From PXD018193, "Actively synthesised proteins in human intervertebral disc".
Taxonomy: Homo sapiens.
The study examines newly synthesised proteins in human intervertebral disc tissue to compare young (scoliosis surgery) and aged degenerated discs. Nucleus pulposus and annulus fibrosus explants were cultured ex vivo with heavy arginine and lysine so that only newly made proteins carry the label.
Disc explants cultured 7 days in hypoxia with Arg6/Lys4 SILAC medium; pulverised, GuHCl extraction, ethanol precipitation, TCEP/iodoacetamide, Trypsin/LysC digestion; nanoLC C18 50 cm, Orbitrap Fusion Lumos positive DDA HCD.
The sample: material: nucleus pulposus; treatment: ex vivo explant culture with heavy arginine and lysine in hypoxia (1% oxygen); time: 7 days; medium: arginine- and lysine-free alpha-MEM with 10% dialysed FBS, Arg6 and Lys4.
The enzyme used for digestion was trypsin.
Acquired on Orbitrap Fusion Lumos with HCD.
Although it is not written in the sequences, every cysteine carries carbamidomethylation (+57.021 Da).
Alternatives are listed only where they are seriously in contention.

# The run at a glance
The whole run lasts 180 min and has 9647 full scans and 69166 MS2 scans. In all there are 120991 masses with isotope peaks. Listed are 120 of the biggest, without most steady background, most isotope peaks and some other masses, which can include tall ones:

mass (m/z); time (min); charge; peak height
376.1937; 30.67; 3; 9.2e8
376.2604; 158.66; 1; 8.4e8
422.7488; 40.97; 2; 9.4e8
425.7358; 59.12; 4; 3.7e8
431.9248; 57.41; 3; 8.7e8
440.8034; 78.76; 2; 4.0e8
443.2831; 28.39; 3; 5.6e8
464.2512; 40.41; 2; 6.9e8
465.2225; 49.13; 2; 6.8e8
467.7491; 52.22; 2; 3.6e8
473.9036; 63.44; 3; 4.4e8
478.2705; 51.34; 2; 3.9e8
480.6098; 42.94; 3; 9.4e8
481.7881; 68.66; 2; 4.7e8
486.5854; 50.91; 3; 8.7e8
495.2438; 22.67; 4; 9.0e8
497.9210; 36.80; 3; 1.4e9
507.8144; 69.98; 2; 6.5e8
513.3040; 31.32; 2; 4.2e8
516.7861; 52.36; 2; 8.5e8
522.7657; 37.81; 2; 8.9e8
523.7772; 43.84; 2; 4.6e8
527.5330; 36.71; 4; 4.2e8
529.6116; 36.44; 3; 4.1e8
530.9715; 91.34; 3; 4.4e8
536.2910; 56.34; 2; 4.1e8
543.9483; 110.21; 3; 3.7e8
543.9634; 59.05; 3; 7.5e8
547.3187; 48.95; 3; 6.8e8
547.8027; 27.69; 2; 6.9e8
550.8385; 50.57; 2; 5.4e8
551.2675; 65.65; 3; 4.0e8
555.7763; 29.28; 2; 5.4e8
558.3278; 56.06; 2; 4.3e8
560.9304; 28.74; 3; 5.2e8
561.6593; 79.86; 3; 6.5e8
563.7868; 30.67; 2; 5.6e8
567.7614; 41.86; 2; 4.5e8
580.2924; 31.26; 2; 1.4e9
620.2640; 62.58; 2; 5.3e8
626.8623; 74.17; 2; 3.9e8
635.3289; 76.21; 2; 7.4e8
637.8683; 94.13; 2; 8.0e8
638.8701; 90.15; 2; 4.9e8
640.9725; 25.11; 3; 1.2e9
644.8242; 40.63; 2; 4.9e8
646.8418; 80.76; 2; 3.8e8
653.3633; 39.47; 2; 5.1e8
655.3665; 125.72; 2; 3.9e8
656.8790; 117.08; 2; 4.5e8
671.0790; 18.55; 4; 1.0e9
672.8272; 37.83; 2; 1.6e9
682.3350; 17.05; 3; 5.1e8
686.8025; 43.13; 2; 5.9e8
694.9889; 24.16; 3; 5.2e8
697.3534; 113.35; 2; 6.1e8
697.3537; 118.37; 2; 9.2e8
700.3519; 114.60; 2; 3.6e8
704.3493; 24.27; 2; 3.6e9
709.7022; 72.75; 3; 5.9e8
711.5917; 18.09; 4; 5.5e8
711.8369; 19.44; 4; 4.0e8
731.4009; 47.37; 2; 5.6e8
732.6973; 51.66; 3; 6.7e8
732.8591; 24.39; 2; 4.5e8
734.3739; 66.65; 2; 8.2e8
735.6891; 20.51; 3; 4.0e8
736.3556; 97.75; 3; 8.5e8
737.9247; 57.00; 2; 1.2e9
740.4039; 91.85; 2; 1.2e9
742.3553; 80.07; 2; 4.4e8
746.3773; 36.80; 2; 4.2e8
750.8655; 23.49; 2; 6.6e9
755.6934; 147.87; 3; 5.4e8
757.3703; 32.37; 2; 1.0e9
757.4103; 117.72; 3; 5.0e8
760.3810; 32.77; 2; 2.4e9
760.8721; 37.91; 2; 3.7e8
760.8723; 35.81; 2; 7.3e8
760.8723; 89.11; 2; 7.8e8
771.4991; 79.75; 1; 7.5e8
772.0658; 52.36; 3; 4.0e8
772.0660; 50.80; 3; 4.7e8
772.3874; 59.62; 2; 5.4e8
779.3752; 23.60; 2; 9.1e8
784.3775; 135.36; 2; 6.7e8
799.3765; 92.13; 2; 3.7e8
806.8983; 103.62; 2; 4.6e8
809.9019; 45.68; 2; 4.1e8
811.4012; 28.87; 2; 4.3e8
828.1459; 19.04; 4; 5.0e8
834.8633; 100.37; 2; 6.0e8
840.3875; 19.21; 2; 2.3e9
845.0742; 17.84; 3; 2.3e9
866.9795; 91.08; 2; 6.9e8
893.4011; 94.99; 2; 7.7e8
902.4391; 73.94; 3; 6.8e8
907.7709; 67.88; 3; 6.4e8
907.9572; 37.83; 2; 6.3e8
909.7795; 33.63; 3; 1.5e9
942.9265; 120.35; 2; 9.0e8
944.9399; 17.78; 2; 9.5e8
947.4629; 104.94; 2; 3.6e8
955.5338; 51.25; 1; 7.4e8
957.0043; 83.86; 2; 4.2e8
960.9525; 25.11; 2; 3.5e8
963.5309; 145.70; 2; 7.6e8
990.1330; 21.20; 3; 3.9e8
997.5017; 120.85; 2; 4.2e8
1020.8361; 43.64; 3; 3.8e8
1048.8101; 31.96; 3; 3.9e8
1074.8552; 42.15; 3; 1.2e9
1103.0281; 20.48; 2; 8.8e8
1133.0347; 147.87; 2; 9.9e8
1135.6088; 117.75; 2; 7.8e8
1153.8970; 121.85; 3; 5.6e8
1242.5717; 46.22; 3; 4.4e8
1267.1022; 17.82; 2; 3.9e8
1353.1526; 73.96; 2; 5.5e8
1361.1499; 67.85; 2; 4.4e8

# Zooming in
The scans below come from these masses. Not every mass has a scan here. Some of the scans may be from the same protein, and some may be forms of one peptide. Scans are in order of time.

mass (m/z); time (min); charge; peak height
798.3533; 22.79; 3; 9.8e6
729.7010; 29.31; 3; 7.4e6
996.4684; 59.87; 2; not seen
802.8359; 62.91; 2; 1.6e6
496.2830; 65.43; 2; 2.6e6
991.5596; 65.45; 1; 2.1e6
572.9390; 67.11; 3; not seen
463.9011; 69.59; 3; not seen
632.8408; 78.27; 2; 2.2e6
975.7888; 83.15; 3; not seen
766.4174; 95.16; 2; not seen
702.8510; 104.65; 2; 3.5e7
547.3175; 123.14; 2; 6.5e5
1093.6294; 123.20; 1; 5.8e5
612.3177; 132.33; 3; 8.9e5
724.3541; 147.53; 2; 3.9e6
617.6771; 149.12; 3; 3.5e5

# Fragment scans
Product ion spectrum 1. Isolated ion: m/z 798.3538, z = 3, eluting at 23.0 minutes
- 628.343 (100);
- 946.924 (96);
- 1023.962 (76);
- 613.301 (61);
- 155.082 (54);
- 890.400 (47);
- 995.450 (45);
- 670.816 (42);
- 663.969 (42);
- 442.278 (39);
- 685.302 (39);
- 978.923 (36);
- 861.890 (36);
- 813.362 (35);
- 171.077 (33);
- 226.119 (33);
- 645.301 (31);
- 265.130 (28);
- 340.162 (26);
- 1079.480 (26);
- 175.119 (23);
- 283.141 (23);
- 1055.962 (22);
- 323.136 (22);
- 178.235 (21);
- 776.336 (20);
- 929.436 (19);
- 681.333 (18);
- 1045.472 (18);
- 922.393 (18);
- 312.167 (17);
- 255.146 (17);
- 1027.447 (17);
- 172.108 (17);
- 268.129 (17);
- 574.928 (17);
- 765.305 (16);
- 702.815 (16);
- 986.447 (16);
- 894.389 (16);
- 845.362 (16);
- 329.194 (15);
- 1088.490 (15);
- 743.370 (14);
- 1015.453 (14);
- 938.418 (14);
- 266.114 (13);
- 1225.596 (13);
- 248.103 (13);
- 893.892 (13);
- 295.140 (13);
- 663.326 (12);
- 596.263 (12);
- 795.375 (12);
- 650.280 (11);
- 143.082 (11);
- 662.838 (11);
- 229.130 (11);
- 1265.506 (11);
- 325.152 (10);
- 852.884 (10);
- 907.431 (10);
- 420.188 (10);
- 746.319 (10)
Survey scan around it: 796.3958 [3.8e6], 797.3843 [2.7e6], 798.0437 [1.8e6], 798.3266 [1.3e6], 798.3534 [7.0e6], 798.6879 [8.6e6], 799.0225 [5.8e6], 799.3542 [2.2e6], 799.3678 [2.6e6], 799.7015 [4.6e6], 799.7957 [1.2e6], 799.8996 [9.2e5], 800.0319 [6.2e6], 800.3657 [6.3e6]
Ion assignments: 175.119 -> y1 +R; 329.194 -> y3 +GP; 442.278 -> y4 +I; 628.343 -> y6 +GE; 743.370 -> y7 +D; 929.436 -> y9 +GE; 645.301 -> y12^2 +GM[Oxidation]R; 702.815 -> y13^2 +D; 845.362 -> y16^2 +P[Oxidation]GD; 893.892 -> y17^2 +P; 922.393 -> y18^2 +G; 978.923 -> y19^2 +P[Oxidation]; 1027.447 -> y20^2 +P; 1055.962 -> y21^2 +G; 155.082 -> b2 +GP; 283.141 -> b3 +Q; 340.162 -> b4 +G; 312.167 -> y3-NH3; 1225.596 -> y12-CH4SO; 613.301 -> y12-CH4SO^2; 670.816 -> y13-CH4SO^2; 813.362 -> y16-CH4SO^2; 861.890 -> y17-CH4SO^2; 890.400 -> y18-CH4SO^2; 946.924 -> y19-CH4SO^2; 995.450 -> y20-CH4SO^2; 1023.962 -> y21-CH4SO^2; 265.130 -> b3-H2O; 266.114 -> b3-NH3; 323.136 -> b4-NH3; 420.188 -> b5-NH3; 255.146 -> a3; 268.129 -> internal-GPP[Oxidation]; 325.152 -> internal-GPP[Oxidation]G; 894.389 -> y17^2 M+1
Possible peptides: {"GPQGPP[Oxidation]GPP[Oxidation]GDDGM[Oxidation]RGEDGEIGPR": "likely, 75%"}
Source protein: Collagen alpha-1(XI) chain (COL11A1, P12107), if the peptide is right

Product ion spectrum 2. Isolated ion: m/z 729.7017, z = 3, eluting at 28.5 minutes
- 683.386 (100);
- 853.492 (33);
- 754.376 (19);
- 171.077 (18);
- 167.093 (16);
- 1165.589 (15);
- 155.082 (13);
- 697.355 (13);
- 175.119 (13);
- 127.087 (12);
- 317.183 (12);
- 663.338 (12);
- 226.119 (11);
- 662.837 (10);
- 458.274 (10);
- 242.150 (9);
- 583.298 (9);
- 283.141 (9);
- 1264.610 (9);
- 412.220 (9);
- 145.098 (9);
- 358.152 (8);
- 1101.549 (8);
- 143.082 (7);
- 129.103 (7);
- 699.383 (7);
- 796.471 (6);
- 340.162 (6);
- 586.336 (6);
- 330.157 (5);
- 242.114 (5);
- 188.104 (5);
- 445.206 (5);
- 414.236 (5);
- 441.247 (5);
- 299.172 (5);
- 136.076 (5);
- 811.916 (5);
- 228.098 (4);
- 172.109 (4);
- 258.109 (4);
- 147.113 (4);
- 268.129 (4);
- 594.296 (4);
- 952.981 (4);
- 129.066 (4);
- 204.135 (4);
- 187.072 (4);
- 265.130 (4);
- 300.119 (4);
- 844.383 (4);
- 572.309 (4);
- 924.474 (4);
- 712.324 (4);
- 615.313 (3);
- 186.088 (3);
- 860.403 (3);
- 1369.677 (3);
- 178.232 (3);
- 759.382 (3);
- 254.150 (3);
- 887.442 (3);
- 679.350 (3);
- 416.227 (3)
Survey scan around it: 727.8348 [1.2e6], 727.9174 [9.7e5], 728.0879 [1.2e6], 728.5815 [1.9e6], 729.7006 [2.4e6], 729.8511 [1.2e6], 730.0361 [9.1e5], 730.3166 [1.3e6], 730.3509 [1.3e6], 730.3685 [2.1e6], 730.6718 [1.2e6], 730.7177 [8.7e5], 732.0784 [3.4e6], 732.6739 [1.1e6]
Ion assignments: 147.113 -> y1 +K; 204.135 -> y2 +G; 317.183 -> y3 +P[Oxidation]; 414.236 -> y4 +P; 697.355 -> y7 +P[Oxidation]P[Oxidation]G; 754.376 -> y8 +G; 1165.589 -> y12; 583.298 -> y12^2; 1369.677 -> y14 +GF; 811.916 -> y17^2 +GPV; 924.474 -> y19^2 +PQ; 952.981 -> y20^2 +G; 155.082 -> b2 +GP; 283.141 -> b3 +Q; 340.162 -> b4 +G; 887.442 -> b19^2; 129.103 -> y1-H2O; 299.172 -> y3-H2O; 265.130 -> b3-H2O; 127.087 -> a2; 254.150 -> internal-GPV; 268.129 -> internal-P[Oxidation]GP; 412.220 -> internal-P[Oxidation]GP[Oxidation]K
Possible peptides: {"GPQGPQGPVGFP[Oxidation]GP[Oxidation]KGP[Oxidation]P[Oxidation]GPP[Oxidation]GK": "likely, 65%", "GPQGPQGPVGFP[Oxidation]GP[Oxidation]KGPP[Oxidation]GP[Oxidation]P[Oxidation]GK": "long shot, 5%"}
The site of the modification is ambiguous.
Source protein: Collagen alpha-1(XI) chain (COL11A1, P12107), if the peptide is right

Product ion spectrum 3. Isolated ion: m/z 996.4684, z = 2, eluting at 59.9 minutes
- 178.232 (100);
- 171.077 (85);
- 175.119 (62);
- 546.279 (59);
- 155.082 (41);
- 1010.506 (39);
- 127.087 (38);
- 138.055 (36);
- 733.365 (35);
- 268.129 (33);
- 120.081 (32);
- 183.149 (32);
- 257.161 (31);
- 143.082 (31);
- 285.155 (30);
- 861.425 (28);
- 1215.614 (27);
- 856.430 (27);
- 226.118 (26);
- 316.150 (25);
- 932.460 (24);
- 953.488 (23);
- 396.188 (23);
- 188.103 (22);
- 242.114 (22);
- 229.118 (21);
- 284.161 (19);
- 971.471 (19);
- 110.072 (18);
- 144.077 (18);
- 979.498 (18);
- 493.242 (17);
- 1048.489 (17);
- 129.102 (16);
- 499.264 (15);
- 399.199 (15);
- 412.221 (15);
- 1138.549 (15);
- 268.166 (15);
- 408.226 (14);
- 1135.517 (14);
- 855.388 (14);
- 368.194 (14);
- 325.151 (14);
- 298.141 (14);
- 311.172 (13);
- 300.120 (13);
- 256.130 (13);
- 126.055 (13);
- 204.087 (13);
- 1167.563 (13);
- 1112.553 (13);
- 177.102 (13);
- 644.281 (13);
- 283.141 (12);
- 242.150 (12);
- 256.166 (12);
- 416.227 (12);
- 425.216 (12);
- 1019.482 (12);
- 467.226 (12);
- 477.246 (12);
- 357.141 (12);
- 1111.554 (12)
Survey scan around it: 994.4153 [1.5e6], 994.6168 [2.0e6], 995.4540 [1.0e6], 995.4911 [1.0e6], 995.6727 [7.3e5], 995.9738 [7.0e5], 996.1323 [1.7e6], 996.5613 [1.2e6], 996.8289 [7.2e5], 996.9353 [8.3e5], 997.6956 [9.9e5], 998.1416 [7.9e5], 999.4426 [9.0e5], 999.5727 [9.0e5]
Ion assignments: nothing assigned
Possible peptides: unknown

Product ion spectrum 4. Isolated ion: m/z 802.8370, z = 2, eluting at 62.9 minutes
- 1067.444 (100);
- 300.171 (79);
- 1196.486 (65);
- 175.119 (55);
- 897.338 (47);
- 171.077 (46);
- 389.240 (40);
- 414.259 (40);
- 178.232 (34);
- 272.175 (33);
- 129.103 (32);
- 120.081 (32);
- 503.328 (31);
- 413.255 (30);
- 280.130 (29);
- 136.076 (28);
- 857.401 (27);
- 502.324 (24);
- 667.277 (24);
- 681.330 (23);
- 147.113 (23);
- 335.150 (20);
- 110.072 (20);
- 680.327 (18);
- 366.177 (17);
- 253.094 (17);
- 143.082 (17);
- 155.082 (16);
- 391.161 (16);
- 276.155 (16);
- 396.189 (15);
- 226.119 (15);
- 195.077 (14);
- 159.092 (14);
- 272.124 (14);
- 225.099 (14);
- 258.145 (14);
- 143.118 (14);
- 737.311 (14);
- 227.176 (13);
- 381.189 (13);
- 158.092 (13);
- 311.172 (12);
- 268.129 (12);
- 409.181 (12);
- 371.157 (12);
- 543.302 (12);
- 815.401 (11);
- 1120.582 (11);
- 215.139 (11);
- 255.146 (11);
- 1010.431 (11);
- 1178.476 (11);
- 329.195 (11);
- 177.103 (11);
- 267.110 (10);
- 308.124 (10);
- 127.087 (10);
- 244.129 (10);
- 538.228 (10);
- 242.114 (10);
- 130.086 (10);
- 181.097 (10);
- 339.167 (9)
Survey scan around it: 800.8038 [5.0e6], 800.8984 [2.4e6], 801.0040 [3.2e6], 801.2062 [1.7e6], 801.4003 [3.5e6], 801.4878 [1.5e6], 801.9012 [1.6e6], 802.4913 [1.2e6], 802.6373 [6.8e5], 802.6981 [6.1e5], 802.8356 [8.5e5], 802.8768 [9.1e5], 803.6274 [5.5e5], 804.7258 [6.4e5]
Ion assignments: 175.119 -> y1 +R; 335.150 -> y2 +C; 737.311 -> y5 +CIE; 897.338 -> y6 +C; 1010.431 -> y7 +I; 1067.444 -> y8 +G; 1196.486 -> y9 +E; 667.277 -> y10^2 +H; 272.124 -> b2 +[Carbamyl]-LD; 409.181 -> b3 +H; 538.228 -> b4 +E; 158.092 -> y1-NH3; 1178.476 -> y9-H2O; 129.103 -> a1; 244.129 -> a2; 381.189 -> a3; 110.072 -> imm. H
Possible peptides: {"[Carbamyl]-LDHEGICCIECR": "very likely, 85%"}
Source protein: Leukocyte cell-derived chemotaxin 1 (CNMD, O75829)

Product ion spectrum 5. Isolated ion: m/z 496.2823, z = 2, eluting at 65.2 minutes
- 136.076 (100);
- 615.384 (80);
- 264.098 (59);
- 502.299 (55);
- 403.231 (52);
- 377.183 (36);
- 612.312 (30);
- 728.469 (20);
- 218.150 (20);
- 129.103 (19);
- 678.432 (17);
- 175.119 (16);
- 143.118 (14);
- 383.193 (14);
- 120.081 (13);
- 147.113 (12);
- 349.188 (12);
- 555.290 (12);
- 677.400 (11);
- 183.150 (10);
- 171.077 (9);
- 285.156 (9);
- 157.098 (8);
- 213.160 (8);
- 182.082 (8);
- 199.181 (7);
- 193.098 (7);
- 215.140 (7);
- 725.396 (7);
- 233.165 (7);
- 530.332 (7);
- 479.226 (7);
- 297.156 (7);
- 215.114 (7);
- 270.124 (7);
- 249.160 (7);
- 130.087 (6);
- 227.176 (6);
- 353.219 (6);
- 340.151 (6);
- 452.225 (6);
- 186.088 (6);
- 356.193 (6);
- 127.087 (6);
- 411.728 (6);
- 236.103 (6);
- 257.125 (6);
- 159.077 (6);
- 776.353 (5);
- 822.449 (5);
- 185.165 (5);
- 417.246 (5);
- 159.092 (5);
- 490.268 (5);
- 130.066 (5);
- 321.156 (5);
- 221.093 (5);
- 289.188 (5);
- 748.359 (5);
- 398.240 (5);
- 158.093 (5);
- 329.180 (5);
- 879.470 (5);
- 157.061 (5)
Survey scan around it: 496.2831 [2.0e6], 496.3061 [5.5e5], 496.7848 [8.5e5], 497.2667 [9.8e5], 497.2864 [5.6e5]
Ion assignments: 147.113 -> y1 +K; 218.150 -> y2 +A; 403.231 -> y4 +GQ; 502.299 -> y5 +V; 615.384 -> y6 +L; 728.469 -> y7 +I; 264.098 -> b2 +[Carbamyl]-GY; 377.183 -> b3 +I; 490.268 -> b4 +L; 129.103 -> y1-H2O; 130.087 -> y1-NH3; 329.180 -> y3-NH3; 236.103 -> a2; 349.188 -> a3; 157.098 -> internal-VG; 158.093 -> internal-GQ-CO; 185.165 -> internal-LV-CO; 186.088 -> internal-GQ; 199.181 -> internal-IL-CO; 213.160 -> internal-LV; 227.176 -> internal-IL; 257.125 -> internal-GQA; 285.156 -> internal-VGQ; 356.193 -> internal-VGQA; 398.240 -> internal-LVGQ; 136.076 -> imm. Y
Possible peptides: {"[Carbamyl]-GYILVGQAK": "very likely, 90%"}
Source protein: C4b-binding protein alpha chain (C4BPA, P04003)

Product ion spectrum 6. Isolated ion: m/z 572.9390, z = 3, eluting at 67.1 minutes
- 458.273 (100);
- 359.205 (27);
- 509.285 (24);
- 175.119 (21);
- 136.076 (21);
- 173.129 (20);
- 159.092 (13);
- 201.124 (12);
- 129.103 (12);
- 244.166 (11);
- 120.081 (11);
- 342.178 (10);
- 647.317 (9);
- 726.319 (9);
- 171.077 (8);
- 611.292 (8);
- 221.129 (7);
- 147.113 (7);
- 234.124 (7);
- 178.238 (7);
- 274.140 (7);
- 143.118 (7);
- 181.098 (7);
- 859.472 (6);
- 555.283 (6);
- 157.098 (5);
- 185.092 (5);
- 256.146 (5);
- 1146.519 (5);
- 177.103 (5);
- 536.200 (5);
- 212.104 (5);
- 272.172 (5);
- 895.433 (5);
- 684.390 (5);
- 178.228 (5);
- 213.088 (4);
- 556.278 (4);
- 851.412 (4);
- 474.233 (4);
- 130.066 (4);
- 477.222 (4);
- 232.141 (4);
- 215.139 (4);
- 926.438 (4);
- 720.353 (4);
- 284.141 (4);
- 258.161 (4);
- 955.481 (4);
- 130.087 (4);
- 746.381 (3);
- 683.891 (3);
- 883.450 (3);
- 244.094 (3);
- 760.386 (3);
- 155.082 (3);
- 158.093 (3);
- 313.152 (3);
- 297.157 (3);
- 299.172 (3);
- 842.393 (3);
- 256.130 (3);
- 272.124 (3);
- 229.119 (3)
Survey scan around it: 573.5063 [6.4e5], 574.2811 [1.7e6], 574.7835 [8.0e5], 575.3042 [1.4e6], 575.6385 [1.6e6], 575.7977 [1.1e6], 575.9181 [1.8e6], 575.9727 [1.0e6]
Ion assignments: 175.119 -> y1 +R; 359.205 -> y3 +PS; 474.233 -> y4 +D; 611.292 -> y5 +H; 726.319 -> y6 +N[Deamidated]; 926.438 -> y8 +SI; 1146.519 -> y10 +GY; 477.222 -> y12^3 +PW; 201.124 -> b2 +SL; 158.093 -> y1-NH3; 342.178 -> y3-NH3; 173.129 -> a2; 136.076 -> imm. Y; 159.092 -> imm. W
Possible peptides: {"SLSPWGYSIN[Deamidated]HDPSR": "near certain, 99%"}
Source protein: Interleukin-17B (IL17B, Q9UHF5)

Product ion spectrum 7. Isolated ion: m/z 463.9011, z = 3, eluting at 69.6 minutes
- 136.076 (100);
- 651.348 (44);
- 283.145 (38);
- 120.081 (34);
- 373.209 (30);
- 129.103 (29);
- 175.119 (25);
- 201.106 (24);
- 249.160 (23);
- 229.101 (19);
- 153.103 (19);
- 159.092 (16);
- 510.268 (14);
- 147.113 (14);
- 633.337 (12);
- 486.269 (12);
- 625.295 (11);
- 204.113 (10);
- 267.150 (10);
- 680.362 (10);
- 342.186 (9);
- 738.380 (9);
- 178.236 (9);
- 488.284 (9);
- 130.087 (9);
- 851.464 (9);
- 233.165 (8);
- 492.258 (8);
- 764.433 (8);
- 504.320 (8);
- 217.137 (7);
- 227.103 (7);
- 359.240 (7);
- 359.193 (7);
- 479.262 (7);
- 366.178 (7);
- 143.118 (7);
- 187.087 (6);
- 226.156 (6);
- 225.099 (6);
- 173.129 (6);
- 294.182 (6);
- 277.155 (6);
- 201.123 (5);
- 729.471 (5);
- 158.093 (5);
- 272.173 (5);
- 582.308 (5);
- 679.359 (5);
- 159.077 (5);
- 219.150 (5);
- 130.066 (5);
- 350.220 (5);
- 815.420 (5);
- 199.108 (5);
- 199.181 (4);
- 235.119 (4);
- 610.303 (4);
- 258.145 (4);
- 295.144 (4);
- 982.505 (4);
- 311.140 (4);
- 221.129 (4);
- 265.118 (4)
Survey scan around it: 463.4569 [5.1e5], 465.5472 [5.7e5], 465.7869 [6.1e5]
Ion assignments: 147.113 -> y1 +K; 373.209 -> y3 +PE; 510.268 -> y4 +H; 625.295 -> y5 +N[Deamidated]; 738.380 -> y6 +L; 851.464 -> y7 +L; 982.505 -> y8 +M; 311.140 -> b2 +YF; 129.103 -> y1-H2O; 130.087 -> y1-NH3; 258.145 -> y2-H2O; 492.258 -> y4-H2O; 283.145 -> a2; 342.186 -> internal-PML; 366.178 -> internal-LN[Deamidated]H; 479.262 -> internal-LLN[Deamidated]H; 120.081 -> imm. F; 136.076 -> imm. Y
Possible peptides: {"YFPMLLN[Deamidated]HPEK": "near certain, 99%"}
Source protein: UDP-GlcNAc:betaGal beta-1,3-N-acetylglucosaminyltransferase 7 (B3GNT7, Q8NFL0)

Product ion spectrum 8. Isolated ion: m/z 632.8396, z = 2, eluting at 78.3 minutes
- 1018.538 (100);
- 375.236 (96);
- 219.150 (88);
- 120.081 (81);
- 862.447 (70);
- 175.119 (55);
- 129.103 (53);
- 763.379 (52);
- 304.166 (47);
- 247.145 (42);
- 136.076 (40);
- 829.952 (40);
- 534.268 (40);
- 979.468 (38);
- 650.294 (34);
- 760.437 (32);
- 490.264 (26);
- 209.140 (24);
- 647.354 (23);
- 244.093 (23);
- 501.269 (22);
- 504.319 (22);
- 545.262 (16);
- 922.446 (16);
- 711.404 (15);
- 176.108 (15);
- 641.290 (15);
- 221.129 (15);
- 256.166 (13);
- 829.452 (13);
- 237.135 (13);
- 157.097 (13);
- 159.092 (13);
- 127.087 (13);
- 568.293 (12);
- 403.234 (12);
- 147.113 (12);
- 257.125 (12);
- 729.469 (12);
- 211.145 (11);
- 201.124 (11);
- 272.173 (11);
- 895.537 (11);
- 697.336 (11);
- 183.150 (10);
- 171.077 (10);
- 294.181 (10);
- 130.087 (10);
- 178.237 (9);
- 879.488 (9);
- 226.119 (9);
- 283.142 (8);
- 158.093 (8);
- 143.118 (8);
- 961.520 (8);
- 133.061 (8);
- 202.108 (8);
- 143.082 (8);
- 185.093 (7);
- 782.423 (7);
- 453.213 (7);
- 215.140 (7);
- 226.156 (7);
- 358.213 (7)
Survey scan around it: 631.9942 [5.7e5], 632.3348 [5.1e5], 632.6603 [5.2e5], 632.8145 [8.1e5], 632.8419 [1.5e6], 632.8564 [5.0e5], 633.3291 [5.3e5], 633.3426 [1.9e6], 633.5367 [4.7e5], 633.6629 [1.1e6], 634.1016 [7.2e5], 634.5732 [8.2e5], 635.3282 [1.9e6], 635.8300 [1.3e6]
Ion assignments: 175.119 -> y1 +R; 375.236 -> y3 +SL; 490.264 -> y4 +N[Deamidated]; 650.294 -> y5 +C; 763.379 -> y6 +L; 862.447 -> y7 +V; 961.520 -> y8 +V; 1018.538 -> y9 +G; 247.145 -> b2 +FV; 304.166 -> b3 +G; 403.234 -> b4 +V; 158.093 -> y1-NH3; 358.213 -> y3-NH3; 219.150 -> a2; 129.103 -> internal-VG-CO; 157.097 -> internal-VG; 201.124 -> internal-SL; 256.166 -> internal-VGV; 120.081 -> imm. F
Possible peptides: {"FVGVVLCN[Deamidated]SLR": "near certain, 99%"}
Source protein: Fibronectin type III domain-containing protein 1 (FNDC1, Q4ZHG4)

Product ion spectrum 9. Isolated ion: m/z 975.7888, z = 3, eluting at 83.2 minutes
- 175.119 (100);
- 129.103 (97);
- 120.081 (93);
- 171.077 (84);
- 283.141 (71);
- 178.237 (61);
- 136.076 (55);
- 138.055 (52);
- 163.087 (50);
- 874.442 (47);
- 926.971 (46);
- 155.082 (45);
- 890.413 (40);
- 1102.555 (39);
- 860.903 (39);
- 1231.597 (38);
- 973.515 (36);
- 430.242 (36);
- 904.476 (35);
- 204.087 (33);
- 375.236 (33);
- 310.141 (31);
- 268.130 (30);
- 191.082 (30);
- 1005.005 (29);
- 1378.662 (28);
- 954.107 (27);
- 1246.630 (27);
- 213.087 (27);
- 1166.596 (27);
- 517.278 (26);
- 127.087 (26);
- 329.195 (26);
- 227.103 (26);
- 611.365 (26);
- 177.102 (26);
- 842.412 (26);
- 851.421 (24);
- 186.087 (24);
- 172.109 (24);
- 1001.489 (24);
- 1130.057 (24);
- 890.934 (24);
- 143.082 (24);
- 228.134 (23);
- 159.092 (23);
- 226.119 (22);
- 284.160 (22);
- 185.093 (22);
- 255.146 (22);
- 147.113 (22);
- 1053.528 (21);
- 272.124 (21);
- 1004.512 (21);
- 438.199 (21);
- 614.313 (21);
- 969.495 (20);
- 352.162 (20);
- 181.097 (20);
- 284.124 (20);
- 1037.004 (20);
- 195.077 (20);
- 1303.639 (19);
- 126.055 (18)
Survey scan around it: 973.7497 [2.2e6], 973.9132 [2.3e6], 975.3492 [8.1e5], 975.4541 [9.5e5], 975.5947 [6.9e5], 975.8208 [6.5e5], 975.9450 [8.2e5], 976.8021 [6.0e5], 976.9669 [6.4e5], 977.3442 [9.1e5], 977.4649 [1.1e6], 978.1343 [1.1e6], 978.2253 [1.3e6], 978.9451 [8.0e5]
Ion assignments: nothing assigned
Possible peptides: not identified

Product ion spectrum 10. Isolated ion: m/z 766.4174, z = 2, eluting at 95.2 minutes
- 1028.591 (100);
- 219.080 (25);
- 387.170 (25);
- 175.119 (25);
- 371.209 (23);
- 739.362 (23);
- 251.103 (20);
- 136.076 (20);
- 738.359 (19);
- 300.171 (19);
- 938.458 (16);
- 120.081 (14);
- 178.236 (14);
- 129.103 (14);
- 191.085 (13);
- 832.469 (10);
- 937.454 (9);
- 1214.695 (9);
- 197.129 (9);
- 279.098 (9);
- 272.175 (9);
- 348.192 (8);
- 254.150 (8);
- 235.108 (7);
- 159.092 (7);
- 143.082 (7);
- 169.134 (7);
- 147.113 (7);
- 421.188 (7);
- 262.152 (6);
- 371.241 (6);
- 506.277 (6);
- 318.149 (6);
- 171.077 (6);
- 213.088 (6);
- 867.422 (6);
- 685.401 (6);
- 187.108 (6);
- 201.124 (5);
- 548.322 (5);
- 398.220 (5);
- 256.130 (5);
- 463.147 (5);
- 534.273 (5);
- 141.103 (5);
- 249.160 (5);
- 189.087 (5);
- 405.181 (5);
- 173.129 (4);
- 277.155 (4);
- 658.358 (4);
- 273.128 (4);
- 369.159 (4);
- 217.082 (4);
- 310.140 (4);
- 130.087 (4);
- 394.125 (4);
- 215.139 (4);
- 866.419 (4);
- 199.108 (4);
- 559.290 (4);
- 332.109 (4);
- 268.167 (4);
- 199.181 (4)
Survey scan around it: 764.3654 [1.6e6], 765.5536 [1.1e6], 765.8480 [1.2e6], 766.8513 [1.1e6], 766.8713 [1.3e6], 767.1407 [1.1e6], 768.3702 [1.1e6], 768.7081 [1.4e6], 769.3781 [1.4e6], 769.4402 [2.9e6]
Ion assignments: 175.119 -> y1 +R; 371.241 -> y3 +PV; 685.401 -> y6 +SQV; 832.469 -> y7 +F; 1028.591 -> y9 +PV; 1214.695 -> y11 +SV; 219.080 -> b2 +SM; 318.149 -> b3 +V; 405.181 -> b4 +S; 387.170 -> b4-H2O; 191.085 -> a2; 559.290 -> internal-PVFSQ; 658.358 -> internal-PVFSQV; 120.081 -> imm. F
Possible peptides: {"SMVSVPVFSQVPVR": "near certain, 99%"}
Source protein: Interleukin-17B (IL17B, Q9UHF5)

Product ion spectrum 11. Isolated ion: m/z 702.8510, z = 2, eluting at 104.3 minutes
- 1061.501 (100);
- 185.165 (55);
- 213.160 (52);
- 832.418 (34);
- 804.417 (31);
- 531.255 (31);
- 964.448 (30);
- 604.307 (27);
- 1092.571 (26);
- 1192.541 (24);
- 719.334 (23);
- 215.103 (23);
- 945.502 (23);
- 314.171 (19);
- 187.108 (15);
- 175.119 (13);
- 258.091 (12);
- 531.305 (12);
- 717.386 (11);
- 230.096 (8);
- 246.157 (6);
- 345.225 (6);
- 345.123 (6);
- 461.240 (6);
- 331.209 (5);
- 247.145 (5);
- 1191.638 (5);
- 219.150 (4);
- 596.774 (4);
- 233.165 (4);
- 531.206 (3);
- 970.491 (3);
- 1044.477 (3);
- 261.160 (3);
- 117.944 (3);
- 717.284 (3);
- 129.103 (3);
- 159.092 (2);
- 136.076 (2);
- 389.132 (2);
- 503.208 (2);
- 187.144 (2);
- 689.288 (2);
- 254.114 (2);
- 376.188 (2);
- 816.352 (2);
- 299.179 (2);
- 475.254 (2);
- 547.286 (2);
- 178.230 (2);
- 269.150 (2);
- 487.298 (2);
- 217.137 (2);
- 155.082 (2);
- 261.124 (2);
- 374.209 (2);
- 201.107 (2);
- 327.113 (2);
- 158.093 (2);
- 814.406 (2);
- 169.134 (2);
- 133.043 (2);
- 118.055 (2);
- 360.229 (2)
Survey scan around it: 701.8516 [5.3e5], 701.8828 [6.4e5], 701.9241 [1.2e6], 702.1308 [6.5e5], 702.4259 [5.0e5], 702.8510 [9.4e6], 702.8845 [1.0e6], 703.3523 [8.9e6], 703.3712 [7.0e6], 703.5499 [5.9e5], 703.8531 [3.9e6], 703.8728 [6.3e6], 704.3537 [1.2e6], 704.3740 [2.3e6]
Ion assignments: 175.119 -> y1 +R; 246.157 -> y2 +A; 345.225 -> y3 +V; 531.305 -> y4 +W; 717.386 -> y5 +W; 804.417 -> y6 +S; 964.448 -> y7 +C; 1061.501 -> y8 +P; 531.255 -> y8^2; 1192.541 -> y9 +M; 596.774 -> y9^2; 213.160 -> b2 +VI; 158.093 -> y1-NH3; 1044.477 -> y8-NH3; 185.165 -> a2; 230.096 -> internal-PC-CO; 258.091 -> internal-PC; 327.113 -> internal-PCS-H2O; 345.123 -> internal-PCS; 389.132 -> internal-MPC; 531.206 -> internal-PCSW; 717.284 -> internal-PCSWW; 816.352 -> internal-PCSWWV; 133.043 -> imm. C(cam); 159.092 -> imm. W
Possible peptides: {"VIMPCSWWVAR": "near certain, 99%"}
Source protein: Leukocyte cell-derived chemotaxin 1 (CNMD, O75829)
Likely interfering peptide: DVVFLLDGSEGVR [z=2] - 215.103 -> b2; 314.171 -> b3; 331.209 -> y3; 461.240 -> b4; 547.286 -> y5; 604.307 -> y6; 719.334 -> y7; 832.418 -> y8; 945.502 -> y9; 1092.571 -> y10; 1191.638 -> y11

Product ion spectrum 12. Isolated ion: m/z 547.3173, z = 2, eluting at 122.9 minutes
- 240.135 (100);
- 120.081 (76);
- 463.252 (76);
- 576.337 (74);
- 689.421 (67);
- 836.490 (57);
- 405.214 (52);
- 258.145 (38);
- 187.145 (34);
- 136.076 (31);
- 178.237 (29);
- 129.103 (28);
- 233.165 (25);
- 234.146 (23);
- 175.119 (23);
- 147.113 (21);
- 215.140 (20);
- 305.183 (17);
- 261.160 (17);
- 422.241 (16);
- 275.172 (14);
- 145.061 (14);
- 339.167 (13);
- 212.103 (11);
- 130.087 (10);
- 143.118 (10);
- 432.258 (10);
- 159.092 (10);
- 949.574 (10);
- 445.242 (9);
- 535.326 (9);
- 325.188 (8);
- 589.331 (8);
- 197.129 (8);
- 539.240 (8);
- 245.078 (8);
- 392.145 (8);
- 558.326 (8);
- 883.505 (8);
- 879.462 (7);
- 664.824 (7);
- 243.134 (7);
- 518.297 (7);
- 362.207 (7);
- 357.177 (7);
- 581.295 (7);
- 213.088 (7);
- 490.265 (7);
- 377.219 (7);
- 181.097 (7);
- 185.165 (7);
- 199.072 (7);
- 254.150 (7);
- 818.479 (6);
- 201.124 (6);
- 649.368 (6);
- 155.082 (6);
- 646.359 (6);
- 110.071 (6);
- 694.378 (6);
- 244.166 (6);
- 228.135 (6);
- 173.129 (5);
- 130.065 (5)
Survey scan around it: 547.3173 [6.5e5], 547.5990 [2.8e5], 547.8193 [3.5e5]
Ion assignments: 147.113 -> y1 +K; 234.146 -> y2 +S; 305.183 -> y3 +A; 463.252 -> y5 +GT; 576.337 -> y6 +L; 689.421 -> y7 +L; 836.490 -> y8 +F; 949.574 -> y9 +L; 145.061 -> b1 +[Carbamyl]-T; 258.145 -> b2 +L; 405.214 -> b3 +F; 518.297 -> b4 +L; 129.103 -> y1-H2O; 130.087 -> y1-NH3; 445.242 -> y5-H2O; 558.326 -> y6-H2O; 818.479 -> y8-H2O; 240.135 -> b2-H2O; 377.219 -> a3; 233.165 -> internal-LF-CO; 261.160 -> internal-LF; 120.081 -> imm. F
Possible peptides: {"[Carbamyl]-TLFLLGTASK": "very likely, 90%"}
Source protein: UDP-GlcNAc:betaGal beta-1,3-N-acetylglucosaminyltransferase 7 (B3GNT7, Q8NFL0)

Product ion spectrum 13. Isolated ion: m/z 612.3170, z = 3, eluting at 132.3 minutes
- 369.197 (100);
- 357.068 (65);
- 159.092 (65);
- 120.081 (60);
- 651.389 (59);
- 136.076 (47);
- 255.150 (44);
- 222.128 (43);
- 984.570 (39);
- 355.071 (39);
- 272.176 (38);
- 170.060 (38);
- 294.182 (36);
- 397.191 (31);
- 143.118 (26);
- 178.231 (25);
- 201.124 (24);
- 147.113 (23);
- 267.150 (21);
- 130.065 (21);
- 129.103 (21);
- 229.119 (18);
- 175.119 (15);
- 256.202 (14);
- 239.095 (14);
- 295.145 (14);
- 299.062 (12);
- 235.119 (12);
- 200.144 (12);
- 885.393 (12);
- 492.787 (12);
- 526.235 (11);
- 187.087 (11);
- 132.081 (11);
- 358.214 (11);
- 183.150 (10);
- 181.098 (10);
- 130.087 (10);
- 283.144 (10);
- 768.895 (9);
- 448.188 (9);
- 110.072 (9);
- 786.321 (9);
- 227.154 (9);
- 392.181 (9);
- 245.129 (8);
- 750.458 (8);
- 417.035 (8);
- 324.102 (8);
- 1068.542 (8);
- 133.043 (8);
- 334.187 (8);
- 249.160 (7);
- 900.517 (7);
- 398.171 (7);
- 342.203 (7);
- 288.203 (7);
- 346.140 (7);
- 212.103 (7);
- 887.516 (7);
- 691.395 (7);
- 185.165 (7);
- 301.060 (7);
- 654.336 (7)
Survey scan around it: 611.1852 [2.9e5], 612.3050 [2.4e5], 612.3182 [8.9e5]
Ion assignments: 147.113 -> y1 +K; 294.182 -> y2 +F; 651.389 -> y5 +PFI; 750.458 -> y6 +V; 887.516 -> y7 +H; 984.570 -> y8 +P; 492.787 -> y8^2; 654.336 -> y10^2 +YC; 129.103 -> y1-H2O; 130.087 -> y1-NH3; 397.191 -> b3-H2O; 272.176 -> a2; 334.187 -> internal-PHV; 342.203 -> internal-LDI; 358.214 -> internal-PFI; 392.181 -> internal-DIY; 691.395 -> internal-PHVPFI; 110.072 -> imm. H; 120.081 -> imm. F; 133.043 -> imm. C(cam); 136.076 -> imm. Y; 159.092 -> imm. W
Possible peptides: {"WLDIYCPHVPFIFK": "near certain, 99%"}
Source protein: UDP-GlcNAc:betaGal beta-1,3-N-acetylglucosaminyltransferase 7 (B3GNT7, Q8NFL0)

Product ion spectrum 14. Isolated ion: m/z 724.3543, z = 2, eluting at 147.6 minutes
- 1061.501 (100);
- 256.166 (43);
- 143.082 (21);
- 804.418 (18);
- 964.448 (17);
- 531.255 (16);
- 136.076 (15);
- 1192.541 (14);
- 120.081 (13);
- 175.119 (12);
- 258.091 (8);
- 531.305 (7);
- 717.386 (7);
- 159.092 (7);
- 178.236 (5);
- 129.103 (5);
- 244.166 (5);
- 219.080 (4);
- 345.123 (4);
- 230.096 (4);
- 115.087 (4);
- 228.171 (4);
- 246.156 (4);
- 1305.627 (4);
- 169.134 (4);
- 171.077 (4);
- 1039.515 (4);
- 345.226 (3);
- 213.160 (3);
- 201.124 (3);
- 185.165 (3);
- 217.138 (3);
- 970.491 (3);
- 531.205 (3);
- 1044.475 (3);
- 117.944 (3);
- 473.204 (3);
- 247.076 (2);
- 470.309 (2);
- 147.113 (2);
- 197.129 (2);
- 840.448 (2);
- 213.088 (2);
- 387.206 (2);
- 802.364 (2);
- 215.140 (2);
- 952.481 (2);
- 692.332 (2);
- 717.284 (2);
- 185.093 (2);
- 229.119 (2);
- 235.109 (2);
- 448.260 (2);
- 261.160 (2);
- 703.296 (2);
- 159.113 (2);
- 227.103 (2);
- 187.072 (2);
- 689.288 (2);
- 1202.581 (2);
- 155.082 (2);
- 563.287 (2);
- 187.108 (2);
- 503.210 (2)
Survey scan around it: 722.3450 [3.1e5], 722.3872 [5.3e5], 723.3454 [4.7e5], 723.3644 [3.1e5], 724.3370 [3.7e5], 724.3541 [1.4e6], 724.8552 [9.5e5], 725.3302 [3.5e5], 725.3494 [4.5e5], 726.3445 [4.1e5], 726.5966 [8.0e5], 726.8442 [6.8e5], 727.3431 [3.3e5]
Against scan 11, this peptide measures about 43.01 Da heavier. The peaks in common include that scan's y3, y4, y5, y6, y7, y8, y8^2 and y9. Shifted by that mass: scan 11's b2 to 256.166.
Ion assignments: 175.119 -> y1 +R; 246.156 -> y2 +A; 345.226 -> y3 +V; 531.305 -> y4 +W; 717.386 -> y5 +W; 804.418 -> y6 +S; 964.448 -> y7 +C; 1061.501 -> y8 +P; 531.255 -> y8^2; 1192.541 -> y9 +M; 1305.627 -> y10 +I; 143.082 -> b1 +[Carbamyl]-V; 256.166 -> b2 +I; 387.206 -> b3 +M; 1044.475 -> y8-NH3; 115.087 -> a1; 228.171 -> a2; 230.096 -> internal-PC-CO; 258.091 -> internal-PC; 345.123 -> internal-PCS; 531.205 -> internal-PCSW; 717.284 -> internal-PCSWW; 159.092 -> imm. W
Possible peptides: {"[Carbamyl]-VIMPCSWWVAR": "very likely, 85%"}
Source protein: Leukocyte cell-derived chemotaxin 1 (CNMD, O75829)

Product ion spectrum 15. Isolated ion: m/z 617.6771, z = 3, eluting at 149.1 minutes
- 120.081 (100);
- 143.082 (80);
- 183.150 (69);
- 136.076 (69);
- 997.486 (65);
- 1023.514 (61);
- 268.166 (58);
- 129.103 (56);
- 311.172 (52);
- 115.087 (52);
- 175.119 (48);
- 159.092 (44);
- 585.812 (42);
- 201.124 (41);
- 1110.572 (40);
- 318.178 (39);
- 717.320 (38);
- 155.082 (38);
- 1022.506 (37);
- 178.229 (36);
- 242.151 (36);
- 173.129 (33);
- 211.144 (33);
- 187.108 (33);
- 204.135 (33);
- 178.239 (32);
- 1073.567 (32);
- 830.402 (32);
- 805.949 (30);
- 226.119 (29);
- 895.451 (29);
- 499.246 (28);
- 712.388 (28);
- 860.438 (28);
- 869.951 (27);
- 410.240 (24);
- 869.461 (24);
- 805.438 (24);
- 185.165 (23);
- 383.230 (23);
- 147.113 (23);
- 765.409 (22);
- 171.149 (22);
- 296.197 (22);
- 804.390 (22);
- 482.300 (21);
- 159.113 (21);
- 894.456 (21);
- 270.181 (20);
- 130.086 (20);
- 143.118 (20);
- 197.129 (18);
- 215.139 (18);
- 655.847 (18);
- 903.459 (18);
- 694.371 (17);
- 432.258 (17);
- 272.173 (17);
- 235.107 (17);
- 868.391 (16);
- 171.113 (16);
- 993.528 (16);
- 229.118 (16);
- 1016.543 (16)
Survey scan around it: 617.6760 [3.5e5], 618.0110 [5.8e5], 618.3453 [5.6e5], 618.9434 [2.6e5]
Ion assignments: 147.113 -> y1 +K; 204.135 -> y2 +G; 318.178 -> y3 +N; 997.486 -> y8; 499.246 -> y8^2; 1110.572 -> y9 +L; 655.847 -> y11^2 +TV; 712.388 -> y12^2 +L; 805.438 -> y14^2 +SV; 143.082 -> b1 +[Carbamyl]-V; 242.151 -> b2 +V; 129.103 -> y1-H2O; 130.086 -> y1-NH3; 187.108 -> y2-NH3; 311.172 -> b3-H2O; 410.240 -> b4-H2O; 115.087 -> a1; 159.092 -> imm. W
Possible peptides: {"[Carbamyl]-VVSVLTVLHQDWLNGK": "very likely, 85%"}
Source protein: Immunoglobulin gamma-1 heavy chain (P0DOX5) (or a close relative)

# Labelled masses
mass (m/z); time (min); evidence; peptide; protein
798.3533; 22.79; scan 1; GPQGPP[Oxidation]GPP[Oxidation]GDDGM[Oxidation]RGEDGEIGPR (uncertain); COL11A1, if the peptide is right
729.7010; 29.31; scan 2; GPQGPQGPVGFP[Oxidation]GP[Oxidation]KGP[Oxidation]P[Oxidation]GPP[Oxidation]GK (uncertain); COL11A1, if the peptide is right
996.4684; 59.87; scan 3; unknown; -
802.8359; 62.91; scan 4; [Carbamyl]-LDHEGICCIECR; CNMD
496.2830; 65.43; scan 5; [Carbamyl]-GYILVGQAK; C4BPA
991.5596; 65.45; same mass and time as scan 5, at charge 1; [Carbamyl]-GYILVGQAK; C4BPA
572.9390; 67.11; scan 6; SLSPWGYSIN[Deamidated]HDPSR; IL17B
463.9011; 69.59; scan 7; YFPMLLN[Deamidated]HPEK; B3GNT7
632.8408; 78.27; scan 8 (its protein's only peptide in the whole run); FVGVVLCN[Deamidated]SLR; FNDC1 (rests on one peptide)
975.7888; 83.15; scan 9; unknown; -
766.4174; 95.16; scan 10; SMVSVPVFSQVPVR; IL17B
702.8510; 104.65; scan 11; VIMPCSWWVAR; CNMD
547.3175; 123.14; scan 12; [Carbamyl]-TLFLLGTASK; B3GNT7
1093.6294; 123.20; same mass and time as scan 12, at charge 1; [Carbamyl]-TLFLLGTASK; B3GNT7
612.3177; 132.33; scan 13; WLDIYCPHVPFIFK; B3GNT7
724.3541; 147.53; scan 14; [Carbamyl]-VIMPCSWWVAR; CNMD
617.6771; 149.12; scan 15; [Carbamyl]-VVSVLTVLHQDWLNGK; Immunoglobulin gamma-1 heavy chain (P0DOX5) (or a close relative)

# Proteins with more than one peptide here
- Scans 4, 11 and 14: 2 peptides of Leukocyte cell-derived chemotaxin 1 (CNMD, O75829). These scans cover residues 276-287 and 319-329 of its 334 residues.
- Scans 6 and 10: 2 peptides of Interleukin-17B (IL17B, Q9UHF5). These scans cover residues 97-111 and 137-150 of its 180 residues.
- Scans 7, 12 and 13: 3 peptides of UDP-GlcNAc:betaGal beta-1,3-N-acetylglucosaminyltransferase 7 (B3GNT7, Q8NFL0). These scans cover residues 119-129, 173-182 and 225-238 of its 401 residues.